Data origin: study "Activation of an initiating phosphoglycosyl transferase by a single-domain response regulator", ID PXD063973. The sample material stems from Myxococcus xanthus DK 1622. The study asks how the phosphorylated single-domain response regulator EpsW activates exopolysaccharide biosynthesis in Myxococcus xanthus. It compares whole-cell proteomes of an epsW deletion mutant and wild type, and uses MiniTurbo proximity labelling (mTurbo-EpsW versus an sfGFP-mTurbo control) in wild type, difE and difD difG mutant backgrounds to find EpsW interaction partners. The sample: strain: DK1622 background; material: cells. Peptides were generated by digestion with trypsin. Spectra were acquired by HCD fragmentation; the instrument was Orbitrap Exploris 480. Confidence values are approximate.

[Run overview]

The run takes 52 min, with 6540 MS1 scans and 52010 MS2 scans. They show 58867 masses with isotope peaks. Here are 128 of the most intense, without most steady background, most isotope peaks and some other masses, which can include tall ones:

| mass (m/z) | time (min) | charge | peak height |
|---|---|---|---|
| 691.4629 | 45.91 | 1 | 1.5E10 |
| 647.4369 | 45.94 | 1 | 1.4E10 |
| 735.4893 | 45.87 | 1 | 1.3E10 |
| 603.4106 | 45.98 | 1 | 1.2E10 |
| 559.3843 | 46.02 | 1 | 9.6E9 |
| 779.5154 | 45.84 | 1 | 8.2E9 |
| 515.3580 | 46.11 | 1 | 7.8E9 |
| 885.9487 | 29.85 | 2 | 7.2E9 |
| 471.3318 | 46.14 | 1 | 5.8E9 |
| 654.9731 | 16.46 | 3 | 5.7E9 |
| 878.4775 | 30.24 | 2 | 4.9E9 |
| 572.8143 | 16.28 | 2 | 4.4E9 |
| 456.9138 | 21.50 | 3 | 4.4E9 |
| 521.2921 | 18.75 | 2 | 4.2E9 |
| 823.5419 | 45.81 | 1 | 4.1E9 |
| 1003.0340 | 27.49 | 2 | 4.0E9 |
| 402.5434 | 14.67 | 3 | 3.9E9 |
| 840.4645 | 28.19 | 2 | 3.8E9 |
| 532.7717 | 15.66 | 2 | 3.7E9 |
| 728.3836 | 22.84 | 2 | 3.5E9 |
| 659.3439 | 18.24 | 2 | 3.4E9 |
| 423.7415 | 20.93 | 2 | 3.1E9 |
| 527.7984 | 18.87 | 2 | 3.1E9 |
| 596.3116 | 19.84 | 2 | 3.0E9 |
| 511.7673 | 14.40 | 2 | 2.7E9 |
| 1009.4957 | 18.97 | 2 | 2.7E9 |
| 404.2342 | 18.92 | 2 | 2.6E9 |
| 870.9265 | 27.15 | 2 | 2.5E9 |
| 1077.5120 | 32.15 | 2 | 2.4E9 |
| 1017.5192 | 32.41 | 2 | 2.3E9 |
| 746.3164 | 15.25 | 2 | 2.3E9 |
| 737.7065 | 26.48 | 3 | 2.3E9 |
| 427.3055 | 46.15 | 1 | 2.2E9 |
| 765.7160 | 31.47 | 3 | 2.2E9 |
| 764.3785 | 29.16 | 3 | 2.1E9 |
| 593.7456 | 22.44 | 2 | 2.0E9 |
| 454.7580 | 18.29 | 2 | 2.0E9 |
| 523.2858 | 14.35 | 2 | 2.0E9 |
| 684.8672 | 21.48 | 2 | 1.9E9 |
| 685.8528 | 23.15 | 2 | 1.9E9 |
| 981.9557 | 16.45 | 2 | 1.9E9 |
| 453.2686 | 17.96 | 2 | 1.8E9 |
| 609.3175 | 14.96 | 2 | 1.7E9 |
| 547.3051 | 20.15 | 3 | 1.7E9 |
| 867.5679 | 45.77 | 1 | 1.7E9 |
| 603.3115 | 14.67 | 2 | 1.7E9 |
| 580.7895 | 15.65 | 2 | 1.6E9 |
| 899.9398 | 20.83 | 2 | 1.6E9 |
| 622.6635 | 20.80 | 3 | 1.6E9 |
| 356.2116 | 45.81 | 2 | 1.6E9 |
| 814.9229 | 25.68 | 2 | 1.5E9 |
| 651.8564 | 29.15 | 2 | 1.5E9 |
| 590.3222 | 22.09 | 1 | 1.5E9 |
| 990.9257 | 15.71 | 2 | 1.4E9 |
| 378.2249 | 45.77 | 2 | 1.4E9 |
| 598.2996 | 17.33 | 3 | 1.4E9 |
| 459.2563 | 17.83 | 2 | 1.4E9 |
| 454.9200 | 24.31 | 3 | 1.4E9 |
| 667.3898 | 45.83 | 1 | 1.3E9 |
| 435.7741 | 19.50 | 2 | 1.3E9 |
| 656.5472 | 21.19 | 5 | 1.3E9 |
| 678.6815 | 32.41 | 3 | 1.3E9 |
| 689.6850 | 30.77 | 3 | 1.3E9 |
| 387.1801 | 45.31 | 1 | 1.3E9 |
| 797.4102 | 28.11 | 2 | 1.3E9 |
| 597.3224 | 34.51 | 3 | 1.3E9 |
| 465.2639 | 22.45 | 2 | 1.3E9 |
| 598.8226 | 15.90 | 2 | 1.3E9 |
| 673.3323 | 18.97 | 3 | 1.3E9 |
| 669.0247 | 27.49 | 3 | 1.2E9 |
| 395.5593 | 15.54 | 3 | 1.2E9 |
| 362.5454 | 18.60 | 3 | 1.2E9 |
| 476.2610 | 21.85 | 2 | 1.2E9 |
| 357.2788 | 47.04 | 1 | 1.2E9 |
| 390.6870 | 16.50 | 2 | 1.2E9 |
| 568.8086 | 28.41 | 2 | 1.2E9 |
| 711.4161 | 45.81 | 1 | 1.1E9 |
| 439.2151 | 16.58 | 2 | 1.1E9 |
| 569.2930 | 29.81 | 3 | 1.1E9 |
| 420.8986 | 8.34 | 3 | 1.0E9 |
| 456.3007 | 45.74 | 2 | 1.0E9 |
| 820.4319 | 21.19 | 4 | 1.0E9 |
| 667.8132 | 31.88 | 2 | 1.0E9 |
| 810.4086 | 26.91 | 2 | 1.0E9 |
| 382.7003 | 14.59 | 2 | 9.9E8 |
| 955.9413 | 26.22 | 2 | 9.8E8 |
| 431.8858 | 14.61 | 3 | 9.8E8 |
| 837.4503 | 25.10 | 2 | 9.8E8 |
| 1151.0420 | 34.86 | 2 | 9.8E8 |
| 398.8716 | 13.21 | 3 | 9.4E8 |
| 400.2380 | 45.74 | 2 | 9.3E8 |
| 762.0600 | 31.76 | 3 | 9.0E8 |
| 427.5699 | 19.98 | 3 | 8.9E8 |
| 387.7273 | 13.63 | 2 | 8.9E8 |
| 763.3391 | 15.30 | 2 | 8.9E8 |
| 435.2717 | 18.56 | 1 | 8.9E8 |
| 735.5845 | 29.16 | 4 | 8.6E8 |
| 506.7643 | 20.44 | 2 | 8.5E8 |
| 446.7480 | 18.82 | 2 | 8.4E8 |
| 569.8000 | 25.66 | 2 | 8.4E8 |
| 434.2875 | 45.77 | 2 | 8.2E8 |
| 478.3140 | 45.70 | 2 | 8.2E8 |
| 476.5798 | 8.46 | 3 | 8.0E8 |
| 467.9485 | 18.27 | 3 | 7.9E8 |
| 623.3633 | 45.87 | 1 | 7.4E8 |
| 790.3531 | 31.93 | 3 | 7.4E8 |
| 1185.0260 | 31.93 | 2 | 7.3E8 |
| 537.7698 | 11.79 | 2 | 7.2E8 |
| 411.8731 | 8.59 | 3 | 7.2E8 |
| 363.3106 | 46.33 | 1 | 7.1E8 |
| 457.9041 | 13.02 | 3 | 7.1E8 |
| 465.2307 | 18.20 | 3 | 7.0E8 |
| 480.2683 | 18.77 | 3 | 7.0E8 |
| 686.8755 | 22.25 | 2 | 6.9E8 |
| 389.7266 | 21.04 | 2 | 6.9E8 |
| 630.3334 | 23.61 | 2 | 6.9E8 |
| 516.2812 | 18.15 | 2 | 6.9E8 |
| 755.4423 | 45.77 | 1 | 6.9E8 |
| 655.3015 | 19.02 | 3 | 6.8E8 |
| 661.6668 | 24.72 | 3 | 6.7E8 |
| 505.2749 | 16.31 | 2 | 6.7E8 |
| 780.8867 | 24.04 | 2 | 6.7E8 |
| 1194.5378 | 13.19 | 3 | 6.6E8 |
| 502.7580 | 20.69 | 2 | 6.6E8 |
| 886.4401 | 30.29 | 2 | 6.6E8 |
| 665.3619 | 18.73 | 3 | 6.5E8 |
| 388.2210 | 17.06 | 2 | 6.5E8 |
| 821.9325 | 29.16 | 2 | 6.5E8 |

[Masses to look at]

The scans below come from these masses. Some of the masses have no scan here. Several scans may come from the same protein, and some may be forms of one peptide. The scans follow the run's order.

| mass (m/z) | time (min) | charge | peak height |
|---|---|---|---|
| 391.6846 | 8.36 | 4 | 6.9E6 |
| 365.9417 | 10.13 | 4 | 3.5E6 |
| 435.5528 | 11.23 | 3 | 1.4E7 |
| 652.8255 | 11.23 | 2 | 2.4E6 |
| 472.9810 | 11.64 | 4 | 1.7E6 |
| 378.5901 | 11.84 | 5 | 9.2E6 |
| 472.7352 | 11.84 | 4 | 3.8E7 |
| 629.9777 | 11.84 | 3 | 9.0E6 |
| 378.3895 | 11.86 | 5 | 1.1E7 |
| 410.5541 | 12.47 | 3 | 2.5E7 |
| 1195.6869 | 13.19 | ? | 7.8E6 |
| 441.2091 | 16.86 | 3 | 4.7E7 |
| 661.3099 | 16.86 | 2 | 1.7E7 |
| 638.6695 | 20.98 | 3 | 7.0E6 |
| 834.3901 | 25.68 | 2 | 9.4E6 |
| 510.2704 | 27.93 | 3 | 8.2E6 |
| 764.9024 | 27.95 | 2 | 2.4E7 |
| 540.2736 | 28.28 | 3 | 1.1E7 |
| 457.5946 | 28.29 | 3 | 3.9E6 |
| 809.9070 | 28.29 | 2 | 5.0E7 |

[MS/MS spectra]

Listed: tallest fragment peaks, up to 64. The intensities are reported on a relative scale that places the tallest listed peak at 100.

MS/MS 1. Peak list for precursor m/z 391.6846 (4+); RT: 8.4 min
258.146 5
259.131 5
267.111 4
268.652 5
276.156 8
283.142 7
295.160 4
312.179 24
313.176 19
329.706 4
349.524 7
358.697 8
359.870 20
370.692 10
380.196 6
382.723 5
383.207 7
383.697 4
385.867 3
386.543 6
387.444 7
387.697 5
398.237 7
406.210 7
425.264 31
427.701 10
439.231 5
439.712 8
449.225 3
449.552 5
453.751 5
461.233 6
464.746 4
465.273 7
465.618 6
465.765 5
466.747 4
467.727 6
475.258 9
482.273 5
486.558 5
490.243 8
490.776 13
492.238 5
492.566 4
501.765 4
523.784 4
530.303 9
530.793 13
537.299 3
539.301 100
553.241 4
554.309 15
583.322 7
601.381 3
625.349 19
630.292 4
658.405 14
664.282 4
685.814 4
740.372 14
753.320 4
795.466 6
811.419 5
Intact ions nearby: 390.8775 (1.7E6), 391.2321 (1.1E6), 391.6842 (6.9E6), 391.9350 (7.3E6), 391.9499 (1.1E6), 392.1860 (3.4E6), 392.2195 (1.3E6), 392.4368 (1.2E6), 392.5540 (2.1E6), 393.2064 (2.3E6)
Proposed sequence: AEEHGTQADAEIHR
Reliability: fairly high
Protein: Adventurous-gliding motility protein Z (aglZ, Q1D823)
Fragment matches:
| m/z | ion |
|---|---|
| 268.652 | y4-H2O(2+) |
| 312.179 | y2 |
| 313.176 | y5(2+) |
| 370.692 | y6(2+) |
| 380.196 | internal-EIH |
| 406.210 | y7(2+) |
| 425.264 | y3 |
| 461.233 | y8-H2O(2+) |
| 554.309 | y4 |
| 625.349 | y5 |
| 740.372 | y6 |
| 753.320 | b7 |
| 811.419 | y7 |

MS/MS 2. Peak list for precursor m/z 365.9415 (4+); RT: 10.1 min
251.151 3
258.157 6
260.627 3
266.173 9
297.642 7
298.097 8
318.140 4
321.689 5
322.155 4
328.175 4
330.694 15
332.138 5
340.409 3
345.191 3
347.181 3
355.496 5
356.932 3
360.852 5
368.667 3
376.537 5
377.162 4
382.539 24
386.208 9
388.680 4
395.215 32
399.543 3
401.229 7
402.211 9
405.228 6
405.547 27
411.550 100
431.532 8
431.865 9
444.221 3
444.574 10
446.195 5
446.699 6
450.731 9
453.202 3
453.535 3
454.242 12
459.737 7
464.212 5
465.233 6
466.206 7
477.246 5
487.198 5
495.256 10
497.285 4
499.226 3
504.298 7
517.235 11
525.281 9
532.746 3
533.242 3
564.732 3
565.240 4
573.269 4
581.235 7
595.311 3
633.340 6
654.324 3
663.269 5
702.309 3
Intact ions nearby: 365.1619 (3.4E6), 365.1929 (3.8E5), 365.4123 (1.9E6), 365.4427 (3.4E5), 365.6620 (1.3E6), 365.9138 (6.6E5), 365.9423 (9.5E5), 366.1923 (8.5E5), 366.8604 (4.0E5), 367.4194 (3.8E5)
Proposed sequence: EVSRAEEELSRR
Reliability: high
Protein: Adventurous-gliding motility protein Z (aglZ, Q1D823)
Fragment matches:
| m/z | ion |
|---|---|
| 266.173 | y4(2+) |
| 321.689 | y5-H2O(2+) |
| 330.694 | y5(2+) |
| 382.539 | y9(3+) |
| 386.208 | y6-H2O(2+) |
| 395.215 | y6(2+) |
| 401.229 | y3-NH3 |
| 411.550 | y10(3+) |
| 444.221 | internal-SRAE |
| 444.574 | y11(3+) |
| 450.731 | y7-H2O(2+) |
| 454.242 | b4-H2O |
| 459.737 | y7(2+) |
| 495.256 | y8(2+) |
| 525.281 | b5-H2O |
| 654.324 | b6-H2O |
Apparently also in the isolation window: RGNHEVMVR (3+), giving b3 328.175, y3 405.228, b4 465.233, y4 504.298, y5 633.340

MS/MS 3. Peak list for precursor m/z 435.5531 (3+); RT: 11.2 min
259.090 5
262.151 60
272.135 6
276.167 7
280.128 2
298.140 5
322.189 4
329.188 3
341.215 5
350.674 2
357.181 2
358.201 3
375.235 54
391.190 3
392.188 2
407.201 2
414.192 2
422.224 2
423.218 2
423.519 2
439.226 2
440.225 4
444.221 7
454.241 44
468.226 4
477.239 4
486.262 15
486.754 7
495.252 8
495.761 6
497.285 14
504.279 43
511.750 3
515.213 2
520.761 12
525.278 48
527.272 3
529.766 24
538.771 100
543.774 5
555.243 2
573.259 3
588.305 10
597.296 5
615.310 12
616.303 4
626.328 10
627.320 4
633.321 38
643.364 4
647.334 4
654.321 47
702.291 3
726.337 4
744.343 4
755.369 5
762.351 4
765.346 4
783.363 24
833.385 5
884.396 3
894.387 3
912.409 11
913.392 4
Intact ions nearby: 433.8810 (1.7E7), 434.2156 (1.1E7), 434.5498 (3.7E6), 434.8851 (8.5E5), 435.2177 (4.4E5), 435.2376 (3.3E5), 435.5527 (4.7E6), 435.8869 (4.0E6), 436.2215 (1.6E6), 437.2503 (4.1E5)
Proposed sequence: EVSRAEEELSR
Reliability: high
Protein: Adventurous-gliding motility protein Z (aglZ, Q1D823)
Fragment matches:
| m/z | ion |
|---|---|
| 262.151 | y2 |
| 298.140 | b3-H2O |
| 375.235 | y3 |
| 392.188 | b7-H2O(2+) |
| 444.221 | internal-SRAE |
| 454.241 | b4-H2O |
| 495.252 | y8(2+) |
| 504.279 | y4 |
| 525.278 | b5-H2O |
| 529.766 | y9-H2O(2+) |
| 538.771 | y9(2+) |
| 588.305 | y10(2+) |
| 615.310 | y5-H2O |
| 633.321 | y5 |
| 654.321 | b6-H2O |
| 783.363 | b7-H2O |
| 912.409 | b8-H2O |
| 913.392 | b8-NH3 |

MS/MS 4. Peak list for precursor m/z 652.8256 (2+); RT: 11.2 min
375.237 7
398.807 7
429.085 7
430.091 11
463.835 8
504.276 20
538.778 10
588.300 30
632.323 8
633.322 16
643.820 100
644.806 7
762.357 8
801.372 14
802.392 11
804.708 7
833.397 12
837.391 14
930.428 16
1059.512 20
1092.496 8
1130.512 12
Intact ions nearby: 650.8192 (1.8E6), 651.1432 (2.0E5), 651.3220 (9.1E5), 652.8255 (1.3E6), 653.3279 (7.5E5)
Same neutral mass as scan 3, at another charge and at about the same time. The peaks in common include scan 3's y3, y4, y5, y9(2+) and y10(2+).
Proposed sequence: EVSRAEEELSR
Reliability: high
Protein: Adventurous-gliding motility protein Z (aglZ, Q1D823)
Fragment matches:
| m/z | ion |
|---|---|
| 375.237 | y3 |
| 504.276 | y4 |
| 538.778 | y9(2+) |
| 588.300 | y10(2+) |
| 633.322 | y5 |
| 643.820 | precursor-H2O(2+) |
| 762.357 | y6 |
| 801.372 | b7 |
| 833.397 | y7 |
| 930.428 | b8 |
| 1059.512 | y9-NH3 |
| 1130.512 | b10 |

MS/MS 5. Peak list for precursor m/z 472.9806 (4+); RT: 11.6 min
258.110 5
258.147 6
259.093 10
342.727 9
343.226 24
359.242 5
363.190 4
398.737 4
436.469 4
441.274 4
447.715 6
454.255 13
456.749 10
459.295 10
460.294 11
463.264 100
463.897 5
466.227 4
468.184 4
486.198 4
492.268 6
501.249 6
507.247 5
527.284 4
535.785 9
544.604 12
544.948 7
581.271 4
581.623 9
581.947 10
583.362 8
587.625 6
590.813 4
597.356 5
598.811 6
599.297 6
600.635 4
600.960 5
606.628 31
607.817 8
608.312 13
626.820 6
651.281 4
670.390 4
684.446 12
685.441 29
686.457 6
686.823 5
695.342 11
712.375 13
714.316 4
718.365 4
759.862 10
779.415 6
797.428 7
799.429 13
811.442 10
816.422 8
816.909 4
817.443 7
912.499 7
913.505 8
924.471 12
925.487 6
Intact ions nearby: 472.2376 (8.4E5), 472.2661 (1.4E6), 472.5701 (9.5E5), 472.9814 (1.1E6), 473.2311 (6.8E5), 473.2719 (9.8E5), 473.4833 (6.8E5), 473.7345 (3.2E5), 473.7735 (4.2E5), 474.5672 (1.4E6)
Proposed sequence: AGELEHGRN[Deamidated]EYDKLEK
Reliability: medium
Protein: Adventurous-gliding motility protein Z (aglZ, Q1D823), if the peptide is right
Fragment matches:
| m/z | ion |
|---|---|
| 258.110 | b3 |
| 258.147 | y2-H2O |
| 463.897 | y11(3+) |
| 544.604 | y13(3+) |
| 587.625 | y14(3+) |
| 606.628 | y15(3+) |
| 626.820 | y10(2+) |
| 686.823 | y11-NH3(2+) |
| 695.342 | y11(2+) |
| 759.862 | y12(2+) |
| 924.471 | y7 |

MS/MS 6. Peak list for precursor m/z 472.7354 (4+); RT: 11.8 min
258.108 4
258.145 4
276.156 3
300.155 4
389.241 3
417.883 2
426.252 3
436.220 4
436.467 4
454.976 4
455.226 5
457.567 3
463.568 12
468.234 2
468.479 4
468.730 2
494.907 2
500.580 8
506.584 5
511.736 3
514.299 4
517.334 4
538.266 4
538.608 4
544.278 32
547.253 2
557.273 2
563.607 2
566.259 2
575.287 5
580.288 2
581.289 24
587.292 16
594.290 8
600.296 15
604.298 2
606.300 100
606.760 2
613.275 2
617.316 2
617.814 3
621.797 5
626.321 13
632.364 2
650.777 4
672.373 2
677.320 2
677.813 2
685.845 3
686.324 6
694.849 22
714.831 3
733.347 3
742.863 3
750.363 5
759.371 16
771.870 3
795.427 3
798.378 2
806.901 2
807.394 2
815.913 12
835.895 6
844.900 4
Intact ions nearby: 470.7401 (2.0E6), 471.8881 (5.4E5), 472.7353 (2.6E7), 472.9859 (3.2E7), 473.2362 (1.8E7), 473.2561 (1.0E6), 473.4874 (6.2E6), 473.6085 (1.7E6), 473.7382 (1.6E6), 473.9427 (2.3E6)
Proposed sequence: AGELEHGRNEYDKLEK
Reliability: high
Protein: Adventurous-gliding motility protein Z (aglZ, Q1D823)
Fragment matches:
| m/z | ion |
|---|---|
| 258.108 | b3 |
| 258.145 | y2-H2O |
| 276.156 | y2 |
| 300.155 | internal-GEL |
| 389.241 | y3 |
| 417.883 | y10(3+) |
| 454.976 | y15(4+) |
| 455.226 | y15(4+) M+1 |
| 463.568 | y11(3+) |
| 468.234 | precursor-H2O(4+) |
| 468.479 | precursor-NH3(4+) |
| 468.730 | precursor-NH3(4+) M+1 |
| 506.584 | y12(3+) |
| 517.334 | y4 |
| 538.266 | b14(3+) |
| 544.278 | y13(3+) |
| 547.253 | b10(2+) |
| 587.292 | y14(3+) |
| 606.300 | y15(3+) |
| 617.316 | y10-H2O(2+) |
| 617.814 | y10-H2O(2+) M+1 |
| 626.321 | y10(2+) |
| 632.364 | y5 |
| 685.845 | y11-H2O(2+) |
| 694.849 | y11(2+) |
| 750.363 | y12-H2O(2+) |
| 759.371 | y12(2+) |
| 795.427 | y6 |
| 798.378 | b14-NH3(2+) |
| 807.394 | y13-NH3(2+) |
| 815.913 | y13(2+) |

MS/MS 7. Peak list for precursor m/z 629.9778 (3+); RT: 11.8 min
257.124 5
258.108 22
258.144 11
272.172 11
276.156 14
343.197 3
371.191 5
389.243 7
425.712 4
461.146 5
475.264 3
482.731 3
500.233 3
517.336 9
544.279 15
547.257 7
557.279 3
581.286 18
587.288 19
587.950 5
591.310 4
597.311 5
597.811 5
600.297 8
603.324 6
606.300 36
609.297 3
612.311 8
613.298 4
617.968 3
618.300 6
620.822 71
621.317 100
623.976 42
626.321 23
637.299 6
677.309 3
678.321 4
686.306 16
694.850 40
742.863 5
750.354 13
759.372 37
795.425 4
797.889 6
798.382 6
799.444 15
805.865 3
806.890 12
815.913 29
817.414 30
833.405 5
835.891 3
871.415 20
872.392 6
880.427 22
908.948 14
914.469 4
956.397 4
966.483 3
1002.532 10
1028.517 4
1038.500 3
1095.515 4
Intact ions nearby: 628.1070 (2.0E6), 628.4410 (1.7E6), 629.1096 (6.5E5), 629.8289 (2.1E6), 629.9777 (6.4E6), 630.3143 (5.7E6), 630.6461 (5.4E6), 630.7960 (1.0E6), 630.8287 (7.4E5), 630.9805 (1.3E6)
Same neutral mass as scan 6, in a different charge state and at about the same time. Shared peaks include scan 6's y6, y10(2+), y11(2+), y12(2+), y13(2+), y13(3+), y14(3+) and y15(3+).
Proposed sequence: AGELEHGRNEYDKLEK
Reliability: high
Protein: Adventurous-gliding motility protein Z (aglZ, Q1D823)
Fragment matches:
| m/z | ion |
|---|---|
| 258.108 | b3 |
| 258.144 | y2-H2O |
| 276.156 | y2 |
| 343.197 | a4 |
| 371.191 | b4 |
| 389.243 | y3 |
| 425.712 | b8(2+) |
| 482.731 | b9(2+) |
| 500.233 | b5 |
| 517.336 | y4 |
| 544.279 | y13(3+) |
| 547.257 | b10(2+) |
| 587.288 | y14(3+) |
| 597.811 | y9(2+) |
| 606.300 | y15(3+) |
| 609.297 | a6 |
| 623.976 | precursor-H2O(3+) |
| 626.321 | y10(2+) |
| 637.299 | b6 |
| 686.306 | b12(2+) |
| 694.850 | y11(2+) |
| 750.354 | b13(2+) |
| 759.372 | y12(2+) |
| 795.425 | y6 |
| 797.889 | b14-H2O(2+) |
| 798.382 | b14-NH3(2+) |
| 806.890 | b14(2+) |
| 815.913 | y13(2+) |
| 833.405 | b8-NH3 |
| 871.415 | b15(2+) |
| 880.427 | y14(2+) |
| 908.948 | y15(2+) |
| 1038.500 | y8 |

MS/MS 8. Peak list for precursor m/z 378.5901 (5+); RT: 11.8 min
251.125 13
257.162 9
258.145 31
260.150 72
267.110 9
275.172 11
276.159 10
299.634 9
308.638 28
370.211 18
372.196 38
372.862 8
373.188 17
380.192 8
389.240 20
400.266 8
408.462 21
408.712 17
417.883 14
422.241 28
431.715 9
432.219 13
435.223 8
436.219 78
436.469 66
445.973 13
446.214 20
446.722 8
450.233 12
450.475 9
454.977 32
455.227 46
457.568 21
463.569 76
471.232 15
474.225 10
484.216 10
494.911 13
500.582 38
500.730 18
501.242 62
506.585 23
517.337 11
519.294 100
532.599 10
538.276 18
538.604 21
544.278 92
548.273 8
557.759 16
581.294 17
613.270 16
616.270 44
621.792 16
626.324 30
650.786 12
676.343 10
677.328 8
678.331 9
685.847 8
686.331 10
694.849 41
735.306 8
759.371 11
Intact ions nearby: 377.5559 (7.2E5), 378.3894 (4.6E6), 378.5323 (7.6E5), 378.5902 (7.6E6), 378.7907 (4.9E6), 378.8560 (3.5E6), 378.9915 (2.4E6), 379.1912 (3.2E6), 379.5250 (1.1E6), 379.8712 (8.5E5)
Proposed sequence: AGELEHGRNEYDKLEK as its M+1 isotope
Reliability: medium
Protein: Adventurous-gliding motility protein Z (aglZ, Q1D823), if the peptide is right
Fragment matches:
| m/z | ion |
|---|---|
| 258.145 | y2-H2O |
| 276.159 | y2 |
| 380.192 | internal-LEH |
| 389.240 | y3 |
| 417.883 | y10(3+) |
| 463.569 | y11(3+) |
| 474.225 | b9-NH3(2+) |
| 506.585 | y12(3+) |
| 517.337 | y4 |
| 544.278 | y13(3+) |
| 626.324 | y10(2+) |
| 685.847 | y11-H2O(2+) |
| 686.331 | y11-NH3(2+) |
| 694.849 | y11(2+) |
| 759.371 | y12(2+) |

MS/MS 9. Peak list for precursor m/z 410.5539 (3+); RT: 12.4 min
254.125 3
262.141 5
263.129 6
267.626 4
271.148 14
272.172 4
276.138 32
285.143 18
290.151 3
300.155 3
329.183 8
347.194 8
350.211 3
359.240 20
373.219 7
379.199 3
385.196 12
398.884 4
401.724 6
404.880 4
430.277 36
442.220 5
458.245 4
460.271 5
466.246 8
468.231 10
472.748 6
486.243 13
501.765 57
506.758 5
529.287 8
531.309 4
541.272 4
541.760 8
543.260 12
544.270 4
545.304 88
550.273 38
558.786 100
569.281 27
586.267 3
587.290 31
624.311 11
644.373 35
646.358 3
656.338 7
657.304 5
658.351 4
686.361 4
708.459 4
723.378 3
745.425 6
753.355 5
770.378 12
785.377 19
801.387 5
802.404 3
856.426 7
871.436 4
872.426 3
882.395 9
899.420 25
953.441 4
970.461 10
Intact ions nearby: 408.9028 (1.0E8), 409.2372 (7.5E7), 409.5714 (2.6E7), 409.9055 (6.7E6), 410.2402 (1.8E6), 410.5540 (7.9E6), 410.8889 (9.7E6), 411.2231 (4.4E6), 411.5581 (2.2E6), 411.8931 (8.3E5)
Proposed sequence: LNAERDALEAK
Reliability: high
Protein: Adventurous-gliding motility protein Z (aglZ, Q1D823)
Fragment matches:
| m/z | ion |
|---|---|
| 300.155 | internal-DAL |
| 329.183 | y3-H2O |
| 347.194 | y3 |
| 401.724 | y7(2+) |
| 404.880 | precursor-NH3(3+) |
| 460.271 | y4 |
| 466.246 | y8(2+) |
| 501.765 | y9(2+) |
| 506.758 | b9(2+) |
| 531.309 | y5 |
| 550.273 | y10-NH3(2+) |
| 558.786 | y10(2+) |
| 753.355 | b7-NH3 |
| 770.378 | b7 |

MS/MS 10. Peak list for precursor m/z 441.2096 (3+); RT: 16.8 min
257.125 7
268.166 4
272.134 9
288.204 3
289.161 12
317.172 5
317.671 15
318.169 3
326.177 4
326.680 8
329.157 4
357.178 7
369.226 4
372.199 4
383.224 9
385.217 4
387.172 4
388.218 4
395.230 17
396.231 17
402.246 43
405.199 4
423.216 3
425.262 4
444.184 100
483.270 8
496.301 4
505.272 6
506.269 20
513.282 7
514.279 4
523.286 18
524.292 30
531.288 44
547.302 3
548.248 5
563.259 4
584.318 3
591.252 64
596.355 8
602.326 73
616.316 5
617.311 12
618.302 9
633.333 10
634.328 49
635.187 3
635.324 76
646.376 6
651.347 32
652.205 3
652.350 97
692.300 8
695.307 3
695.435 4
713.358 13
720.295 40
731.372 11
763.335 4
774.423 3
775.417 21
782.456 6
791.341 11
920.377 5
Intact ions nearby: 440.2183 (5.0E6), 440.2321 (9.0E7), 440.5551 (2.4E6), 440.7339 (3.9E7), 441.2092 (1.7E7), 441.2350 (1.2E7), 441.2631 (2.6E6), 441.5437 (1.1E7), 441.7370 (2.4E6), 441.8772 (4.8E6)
Proposed sequence: RGDDFEAELNR
Reliability: high
Protein: Adventurous-gliding motility protein Z (aglZ, Q1D823)
Fragment matches:
| m/z | ion |
|---|---|
| 272.134 | y2-NH3 |
| 289.161 | y2 |
| 329.157 | b3 |
| 357.178 | internal-ELN |
| 385.217 | y3-NH3 |
| 402.246 | y3 |
| 444.184 | b4 |
| 513.282 | y4-H2O |
| 531.288 | y4 |
| 563.259 | a5 |
| 584.318 | y5-H2O |
| 591.252 | b5 |
| 602.326 | y5 |
| 692.300 | a6 |
| 713.358 | y6-H2O |
| 720.295 | b6 |
| 731.372 | y6 |
| 920.377 | b8 |
Apparently also in the isolation window: VSVINPPR (2+), giving y3 369.226, y4 483.270, y5 596.355, y7 782.456

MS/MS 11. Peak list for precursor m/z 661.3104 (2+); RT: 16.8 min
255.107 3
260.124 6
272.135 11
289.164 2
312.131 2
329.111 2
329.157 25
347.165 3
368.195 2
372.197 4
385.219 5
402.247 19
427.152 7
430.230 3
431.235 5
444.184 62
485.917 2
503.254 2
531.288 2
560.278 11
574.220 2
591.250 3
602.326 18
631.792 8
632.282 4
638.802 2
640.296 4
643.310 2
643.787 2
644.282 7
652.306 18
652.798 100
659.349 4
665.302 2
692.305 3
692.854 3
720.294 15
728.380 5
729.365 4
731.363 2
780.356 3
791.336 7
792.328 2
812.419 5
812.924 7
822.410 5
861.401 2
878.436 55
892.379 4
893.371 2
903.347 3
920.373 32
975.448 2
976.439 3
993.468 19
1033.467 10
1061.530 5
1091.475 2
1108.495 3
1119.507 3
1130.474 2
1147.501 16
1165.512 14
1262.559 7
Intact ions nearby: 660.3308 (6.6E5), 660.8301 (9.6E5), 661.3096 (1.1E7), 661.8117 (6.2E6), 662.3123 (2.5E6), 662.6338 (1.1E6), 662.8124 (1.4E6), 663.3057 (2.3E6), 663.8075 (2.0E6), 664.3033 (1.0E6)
Same neutral mass as scan 10, in a different charge state and at about the same time. Shared peaks include that scan's b5, b6, b8, y2, y3, y4, y5 and y6.
Proposed sequence: RGDDFEAELNR
Reliability: high
Protein: Adventurous-gliding motility protein Z (aglZ, Q1D823)
Fragment matches:
| m/z | ion |
|---|---|
| 272.135 | y2-NH3 |
| 289.164 | y2 |
| 312.131 | b3-NH3 |
| 329.157 | b3 |
| 385.219 | y3-NH3 |
| 402.247 | y3 |
| 427.152 | b4-NH3 |
| 444.184 | b4 |
| 531.288 | y4 |
| 574.220 | b5-NH3 |
| 591.250 | b5 |
| 602.326 | y5 |
| 652.306 | precursor-H2O(2+) |
| 652.798 | precursor-NH3(2+) |
| 720.294 | b6 |
| 731.363 | y6 |
| 791.336 | b7 |
| 861.401 | y7-NH3 |
| 878.436 | y7 |
| 892.379 | a8 |
| 903.347 | b8-NH3 |
| 920.373 | b8 |
| 975.448 | y8-H2O |
| 976.439 | y8-NH3 |
| 993.468 | y8 |
| 1033.467 | b9 |
| 1091.475 | y9-NH3 |
| 1108.495 | y9 |
| 1119.507 | a10 |
| 1130.474 | b10-NH3 |
| 1147.501 | b10 |
| 1165.512 | y10 |

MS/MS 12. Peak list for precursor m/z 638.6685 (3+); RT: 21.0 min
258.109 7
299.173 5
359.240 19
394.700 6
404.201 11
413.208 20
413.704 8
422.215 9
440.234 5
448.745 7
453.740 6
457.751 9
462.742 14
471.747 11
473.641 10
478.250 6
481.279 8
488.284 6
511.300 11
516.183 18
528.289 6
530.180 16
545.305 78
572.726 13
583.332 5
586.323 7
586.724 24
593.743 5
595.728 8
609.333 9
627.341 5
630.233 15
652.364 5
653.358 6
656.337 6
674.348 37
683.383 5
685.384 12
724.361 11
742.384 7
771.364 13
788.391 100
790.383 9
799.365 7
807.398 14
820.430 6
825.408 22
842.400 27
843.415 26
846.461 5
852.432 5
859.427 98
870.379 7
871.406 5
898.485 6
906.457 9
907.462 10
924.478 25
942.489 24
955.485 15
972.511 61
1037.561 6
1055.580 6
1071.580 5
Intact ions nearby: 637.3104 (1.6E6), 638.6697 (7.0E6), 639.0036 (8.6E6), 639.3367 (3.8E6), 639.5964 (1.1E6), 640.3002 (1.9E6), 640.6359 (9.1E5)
Proposed sequence: EQKLQDTVLANEGEIAR
Reliability: high
Protein: Adventurous-gliding motility protein Z (aglZ, Q1D823)
Fragment matches:
| m/z | ion |
|---|---|
| 258.109 | b2 |
| 299.173 | internal-LAN |
| 359.240 | y3 |
| 394.700 | y7(2+) |
| 413.208 | b7-H2O(2+) |
| 413.704 | b7-NH3(2+) |
| 422.215 | b7(2+) |
| 462.742 | b8-H2O(2+) |
| 471.747 | b8(2+) |
| 478.250 | y9-NH3(2+) |
| 481.279 | b4-H2O |
| 488.284 | y4 |
| 528.289 | b9(2+) |
| 545.305 | y5 |
| 609.333 | b5-H2O |
| 627.341 | b5 |
| 656.337 | y6-H2O |
| 674.348 | y6 |
| 724.361 | b6-H2O |
| 771.364 | y7-NH3 |
| 788.391 | y7 |
| 820.430 | y15-NH3(2+) |
| 825.408 | b7-H2O |
| 842.400 | y8-NH3 |
| 843.415 | b7 |
| 859.427 | y8 |
| 924.478 | b8-H2O |
| 942.489 | b8 |
| 955.485 | y9-NH3 |
| 972.511 | y9 |
| 1037.561 | b9-H2O |
| 1055.580 | b9 |
| 1071.580 | y10 |

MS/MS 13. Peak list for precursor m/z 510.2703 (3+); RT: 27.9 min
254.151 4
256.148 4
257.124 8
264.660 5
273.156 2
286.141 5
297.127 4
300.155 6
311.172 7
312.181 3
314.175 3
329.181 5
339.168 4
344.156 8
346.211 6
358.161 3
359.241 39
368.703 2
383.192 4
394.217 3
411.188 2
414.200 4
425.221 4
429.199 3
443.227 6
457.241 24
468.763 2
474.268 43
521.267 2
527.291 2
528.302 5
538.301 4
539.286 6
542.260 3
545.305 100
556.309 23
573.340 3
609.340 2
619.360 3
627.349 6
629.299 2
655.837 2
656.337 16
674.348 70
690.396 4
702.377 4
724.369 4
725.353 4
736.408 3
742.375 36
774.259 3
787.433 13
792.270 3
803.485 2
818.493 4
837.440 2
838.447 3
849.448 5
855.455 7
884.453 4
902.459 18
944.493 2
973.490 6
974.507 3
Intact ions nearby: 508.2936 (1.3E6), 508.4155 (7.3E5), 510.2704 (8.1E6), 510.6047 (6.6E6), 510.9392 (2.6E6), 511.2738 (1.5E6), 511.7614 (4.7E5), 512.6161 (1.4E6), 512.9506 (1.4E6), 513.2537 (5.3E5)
Proposed sequence: LSQQVADLEADLAR
Reliability: high
Protein: Adventurous-gliding motility protein Z (aglZ, Q1D823)
Fragment matches:
| m/z | ion |
|---|---|
| 257.124 | internal-QQ |
| 273.156 | y5(2+) |
| 286.141 | internal-VAD |
| 300.155 | internal-ADL |
| 311.172 | b3-H2O |
| 329.181 | b3 |
| 344.156 | internal-SQQ |
| 358.161 | internal-DLE |
| 359.241 | y3 |
| 394.217 | y7(2+) |
| 414.200 | internal-QVAD |
| 429.199 | internal-ADLE |
| 443.227 | internal-SQQV |
| 457.241 | b4 |
| 474.268 | y4 |
| 527.291 | y5-H2O |
| 538.301 | b5-H2O |
| 539.286 | b5-NH3 |
| 545.305 | y5 |
| 556.309 | b5 |
| 609.340 | b6-H2O |
| 627.349 | b6 |
| 655.837 | y12-H2O(2+) |
| 656.337 | y6-H2O |
| 674.348 | y6 |
| 724.369 | b7-H2O |
| 725.353 | b7-NH3 |
| 742.375 | b7 |
| 787.433 | y7 |
| 837.440 | b8-H2O |
| 855.455 | b8 |
| 884.453 | y8-H2O |
| 902.459 | y8 |
| 973.490 | y9 |

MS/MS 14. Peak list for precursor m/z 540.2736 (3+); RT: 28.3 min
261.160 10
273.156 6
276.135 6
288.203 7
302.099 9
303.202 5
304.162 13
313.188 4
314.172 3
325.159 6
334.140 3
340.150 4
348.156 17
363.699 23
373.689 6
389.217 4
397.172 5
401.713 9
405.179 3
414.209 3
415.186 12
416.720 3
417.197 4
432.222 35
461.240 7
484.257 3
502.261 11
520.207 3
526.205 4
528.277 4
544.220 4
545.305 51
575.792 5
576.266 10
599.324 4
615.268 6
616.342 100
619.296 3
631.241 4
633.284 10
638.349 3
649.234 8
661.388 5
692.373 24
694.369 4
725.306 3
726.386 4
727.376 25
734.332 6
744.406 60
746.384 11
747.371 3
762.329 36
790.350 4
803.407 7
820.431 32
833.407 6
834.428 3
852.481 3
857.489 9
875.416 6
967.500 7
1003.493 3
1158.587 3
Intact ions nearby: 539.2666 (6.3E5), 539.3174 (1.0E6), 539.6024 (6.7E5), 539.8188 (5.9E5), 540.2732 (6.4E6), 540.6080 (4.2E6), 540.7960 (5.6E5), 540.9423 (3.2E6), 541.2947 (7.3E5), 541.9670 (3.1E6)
Proposed sequence: FAELDGEIQALQER
Reliability: high
Protein: Adventurous-gliding motility protein Z (aglZ, Q1D823)
Fragment matches:
| m/z | ion |
|---|---|
| 273.156 | y4(2+) |
| 302.099 | internal-DGE |
| 304.162 | y2 |
| 313.188 | internal-IQA |
| 314.172 | internal-AEL |
| 348.156 | b3 |
| 363.699 | y6-H2O(2+) |
| 414.209 | y3-H2O |
| 415.186 | internal-ELDG |
| 432.222 | y3 |
| 461.240 | b4 |
| 528.277 | y4-NH3 |
| 545.305 | y4 |
| 576.266 | b5 |
| 599.324 | y5-NH3 |
| 615.268 | b6-H2O |
| 616.342 | y5 |
| 633.284 | b6 |
| 726.386 | y6-H2O |
| 727.376 | y6-NH3 |
| 734.332 | a7 |
| 744.406 | y6 |
| 762.329 | b7 |
| 857.489 | y7 |
| 875.416 | b8 |
| 1158.587 | y10 |

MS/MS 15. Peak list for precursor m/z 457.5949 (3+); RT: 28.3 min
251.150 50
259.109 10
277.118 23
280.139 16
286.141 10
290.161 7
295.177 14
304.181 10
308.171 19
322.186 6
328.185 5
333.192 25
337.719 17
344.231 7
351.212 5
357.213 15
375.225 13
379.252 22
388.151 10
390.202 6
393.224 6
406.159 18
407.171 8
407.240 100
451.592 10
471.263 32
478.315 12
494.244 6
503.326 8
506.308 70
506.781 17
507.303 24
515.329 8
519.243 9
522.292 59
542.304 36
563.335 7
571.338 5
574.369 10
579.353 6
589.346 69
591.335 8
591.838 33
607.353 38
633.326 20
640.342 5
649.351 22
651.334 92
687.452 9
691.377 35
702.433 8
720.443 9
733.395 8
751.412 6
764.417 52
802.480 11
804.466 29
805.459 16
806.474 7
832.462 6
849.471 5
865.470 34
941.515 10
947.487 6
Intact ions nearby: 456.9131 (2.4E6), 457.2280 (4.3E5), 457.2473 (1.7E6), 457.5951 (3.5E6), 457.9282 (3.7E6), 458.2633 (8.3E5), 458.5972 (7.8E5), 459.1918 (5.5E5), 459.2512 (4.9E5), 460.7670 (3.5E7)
Proposed sequence: HLGVVTLEFEVK
Reliability: high
Protein: Adventurous-gliding motility protein Z (aglZ, Q1D823)
Fragment matches:
| m/z | ion |
|---|---|
| 251.150 | b2 |
| 259.109 | internal-EF-H2O |
| 277.118 | internal-EF |
| 290.161 | b3-H2O |
| 295.177 | b6-H2O(2+) |
| 304.181 | b6(2+) |
| 308.171 | b3 |
| 357.213 | y3-H2O |
| 375.225 | y3 |
| 388.151 | internal-EFE-H2O |
| 390.202 | internal-LEF |
| 406.159 | internal-EFE |
| 407.240 | b4 |
| 451.592 | precursor-H2O(3+) |
| 478.315 | a5 |
| 506.308 | b5 |
| 519.243 | internal-LEFE |
| 522.292 | y4 |
| 589.346 | b6-H2O |
| 607.353 | b6 |
| 633.326 | y5-H2O |
| 651.334 | y5 |
| 702.433 | b7-H2O |
| 720.443 | b7 |
| 764.417 | y6 |
| 849.471 | b8 |
| 865.470 | y7 |
Apparently also in the isolation window: ADVAAHITGTVWK (3+), giving b3 286.141, y2 333.192, y6 691.377, y7 804.466, y8 941.515

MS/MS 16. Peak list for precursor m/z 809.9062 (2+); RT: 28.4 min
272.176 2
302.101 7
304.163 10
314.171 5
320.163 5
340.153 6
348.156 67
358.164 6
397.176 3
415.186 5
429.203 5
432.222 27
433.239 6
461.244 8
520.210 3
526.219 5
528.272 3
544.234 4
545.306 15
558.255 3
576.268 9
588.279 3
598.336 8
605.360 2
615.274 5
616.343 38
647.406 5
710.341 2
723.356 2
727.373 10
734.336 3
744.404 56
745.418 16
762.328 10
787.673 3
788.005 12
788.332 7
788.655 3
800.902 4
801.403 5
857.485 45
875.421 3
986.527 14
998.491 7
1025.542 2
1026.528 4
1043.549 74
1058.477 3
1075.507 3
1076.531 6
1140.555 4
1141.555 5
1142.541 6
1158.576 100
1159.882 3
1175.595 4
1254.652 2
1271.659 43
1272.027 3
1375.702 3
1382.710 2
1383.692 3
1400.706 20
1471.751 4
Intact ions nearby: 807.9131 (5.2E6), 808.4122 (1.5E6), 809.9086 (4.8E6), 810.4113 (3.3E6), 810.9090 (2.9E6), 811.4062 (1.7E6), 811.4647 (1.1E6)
The same neutral mass as scan 14, at another charge and at about the same time. Shared peaks include scan 14's b8, y2, y3, y4, y5, y6, y7 and y10.
Proposed sequence: FAELDGEIQALQER
Reliability: high
Protein: Adventurous-gliding motility protein Z (aglZ, Q1D823)
Fragment matches:
| m/z | ion |
|---|---|
| 302.101 | internal-DGE |
| 304.163 | y2 |
| 314.171 | internal-AEL |
| 320.163 | a3 |
| 340.153 | internal-ELD-H2O |
| 348.156 | b3 |
| 358.164 | internal-ELD |
| 415.186 | internal-ELDG |
| 429.203 | internal-AELD |
| 432.222 | y3 |
| 461.244 | b4 |
| 545.306 | y4 |
| 558.255 | b5-H2O |
| 576.268 | b5 |
| 598.336 | y5-H2O |
| 615.274 | b6-H2O |
| 616.343 | y5 |
| 727.373 | y6-NH3 |
| 734.336 | a7 |
| 744.404 | y6 |
| 762.328 | b7 |
| 800.902 | precursor-H2O(2+) |
| 801.403 | precursor-NH3(2+) |
| 857.485 | y7 |
| 875.421 | b8 |
| 986.527 | y8 |
| 1025.542 | y9-H2O |
| 1026.528 | y9-NH3 |
| 1043.549 | y9 |
| 1141.555 | y10-NH3 |
| 1158.576 | y10 |
| 1271.659 | y11 |
| 1383.692 | y12-NH3 |
| 1400.706 | y12 |
| 1471.751 | y13 |

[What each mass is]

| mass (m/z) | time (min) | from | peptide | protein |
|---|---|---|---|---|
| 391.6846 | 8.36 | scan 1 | AEEHGTQADAEIHR | aglZ |
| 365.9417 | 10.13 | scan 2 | EVSRAEEELSRR | aglZ |
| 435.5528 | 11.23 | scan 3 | EVSRAEEELSR | aglZ |
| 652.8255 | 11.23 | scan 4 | EVSRAEEELSR | aglZ |
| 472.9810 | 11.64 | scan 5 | AGELEHGRN[Deamidated]EYDKLEK (uncertain) | aglZ, if the peptide is right |
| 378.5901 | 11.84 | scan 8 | AGELEHGRNEYDKLEK as its M+1 isotope (uncertain) | aglZ, if the peptide is right |
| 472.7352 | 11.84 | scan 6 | AGELEHGRNEYDKLEK | aglZ |
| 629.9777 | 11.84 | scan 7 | AGELEHGRNEYDKLEK | aglZ |
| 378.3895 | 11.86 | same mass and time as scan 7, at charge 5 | AGELEHGRNEYDKLEK | aglZ |
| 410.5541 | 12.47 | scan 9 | LNAERDALEAK | aglZ |
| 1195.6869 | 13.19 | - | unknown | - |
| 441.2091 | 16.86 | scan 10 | RGDDFEAELNR | aglZ |
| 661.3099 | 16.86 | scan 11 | RGDDFEAELNR | aglZ |
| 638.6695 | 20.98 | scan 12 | EQKLQDTVLANEGEIAR | aglZ |
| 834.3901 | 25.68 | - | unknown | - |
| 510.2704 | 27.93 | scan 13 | LSQQVADLEADLAR | aglZ |
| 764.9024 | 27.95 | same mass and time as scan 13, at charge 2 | LSQQVADLEADLAR | aglZ |
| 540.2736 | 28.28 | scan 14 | FAELDGEIQALQER | aglZ |
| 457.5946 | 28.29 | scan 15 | HLGVVTLEFEVK | aglZ |
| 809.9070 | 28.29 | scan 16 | FAELDGEIQALQER | aglZ |

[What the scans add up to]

- Scans 1, 2, 3, 4, 6, 7, 9, 10, 11, 12, 13, 14, 15 and 16: 10 peptides of Adventurous-gliding motility protein Z (aglZ, Q1D823). These scans cover residues 321-377, 381-391, 400-413 and 435-473 of its 1395 residues. Scans 5 and 8 may belong here too.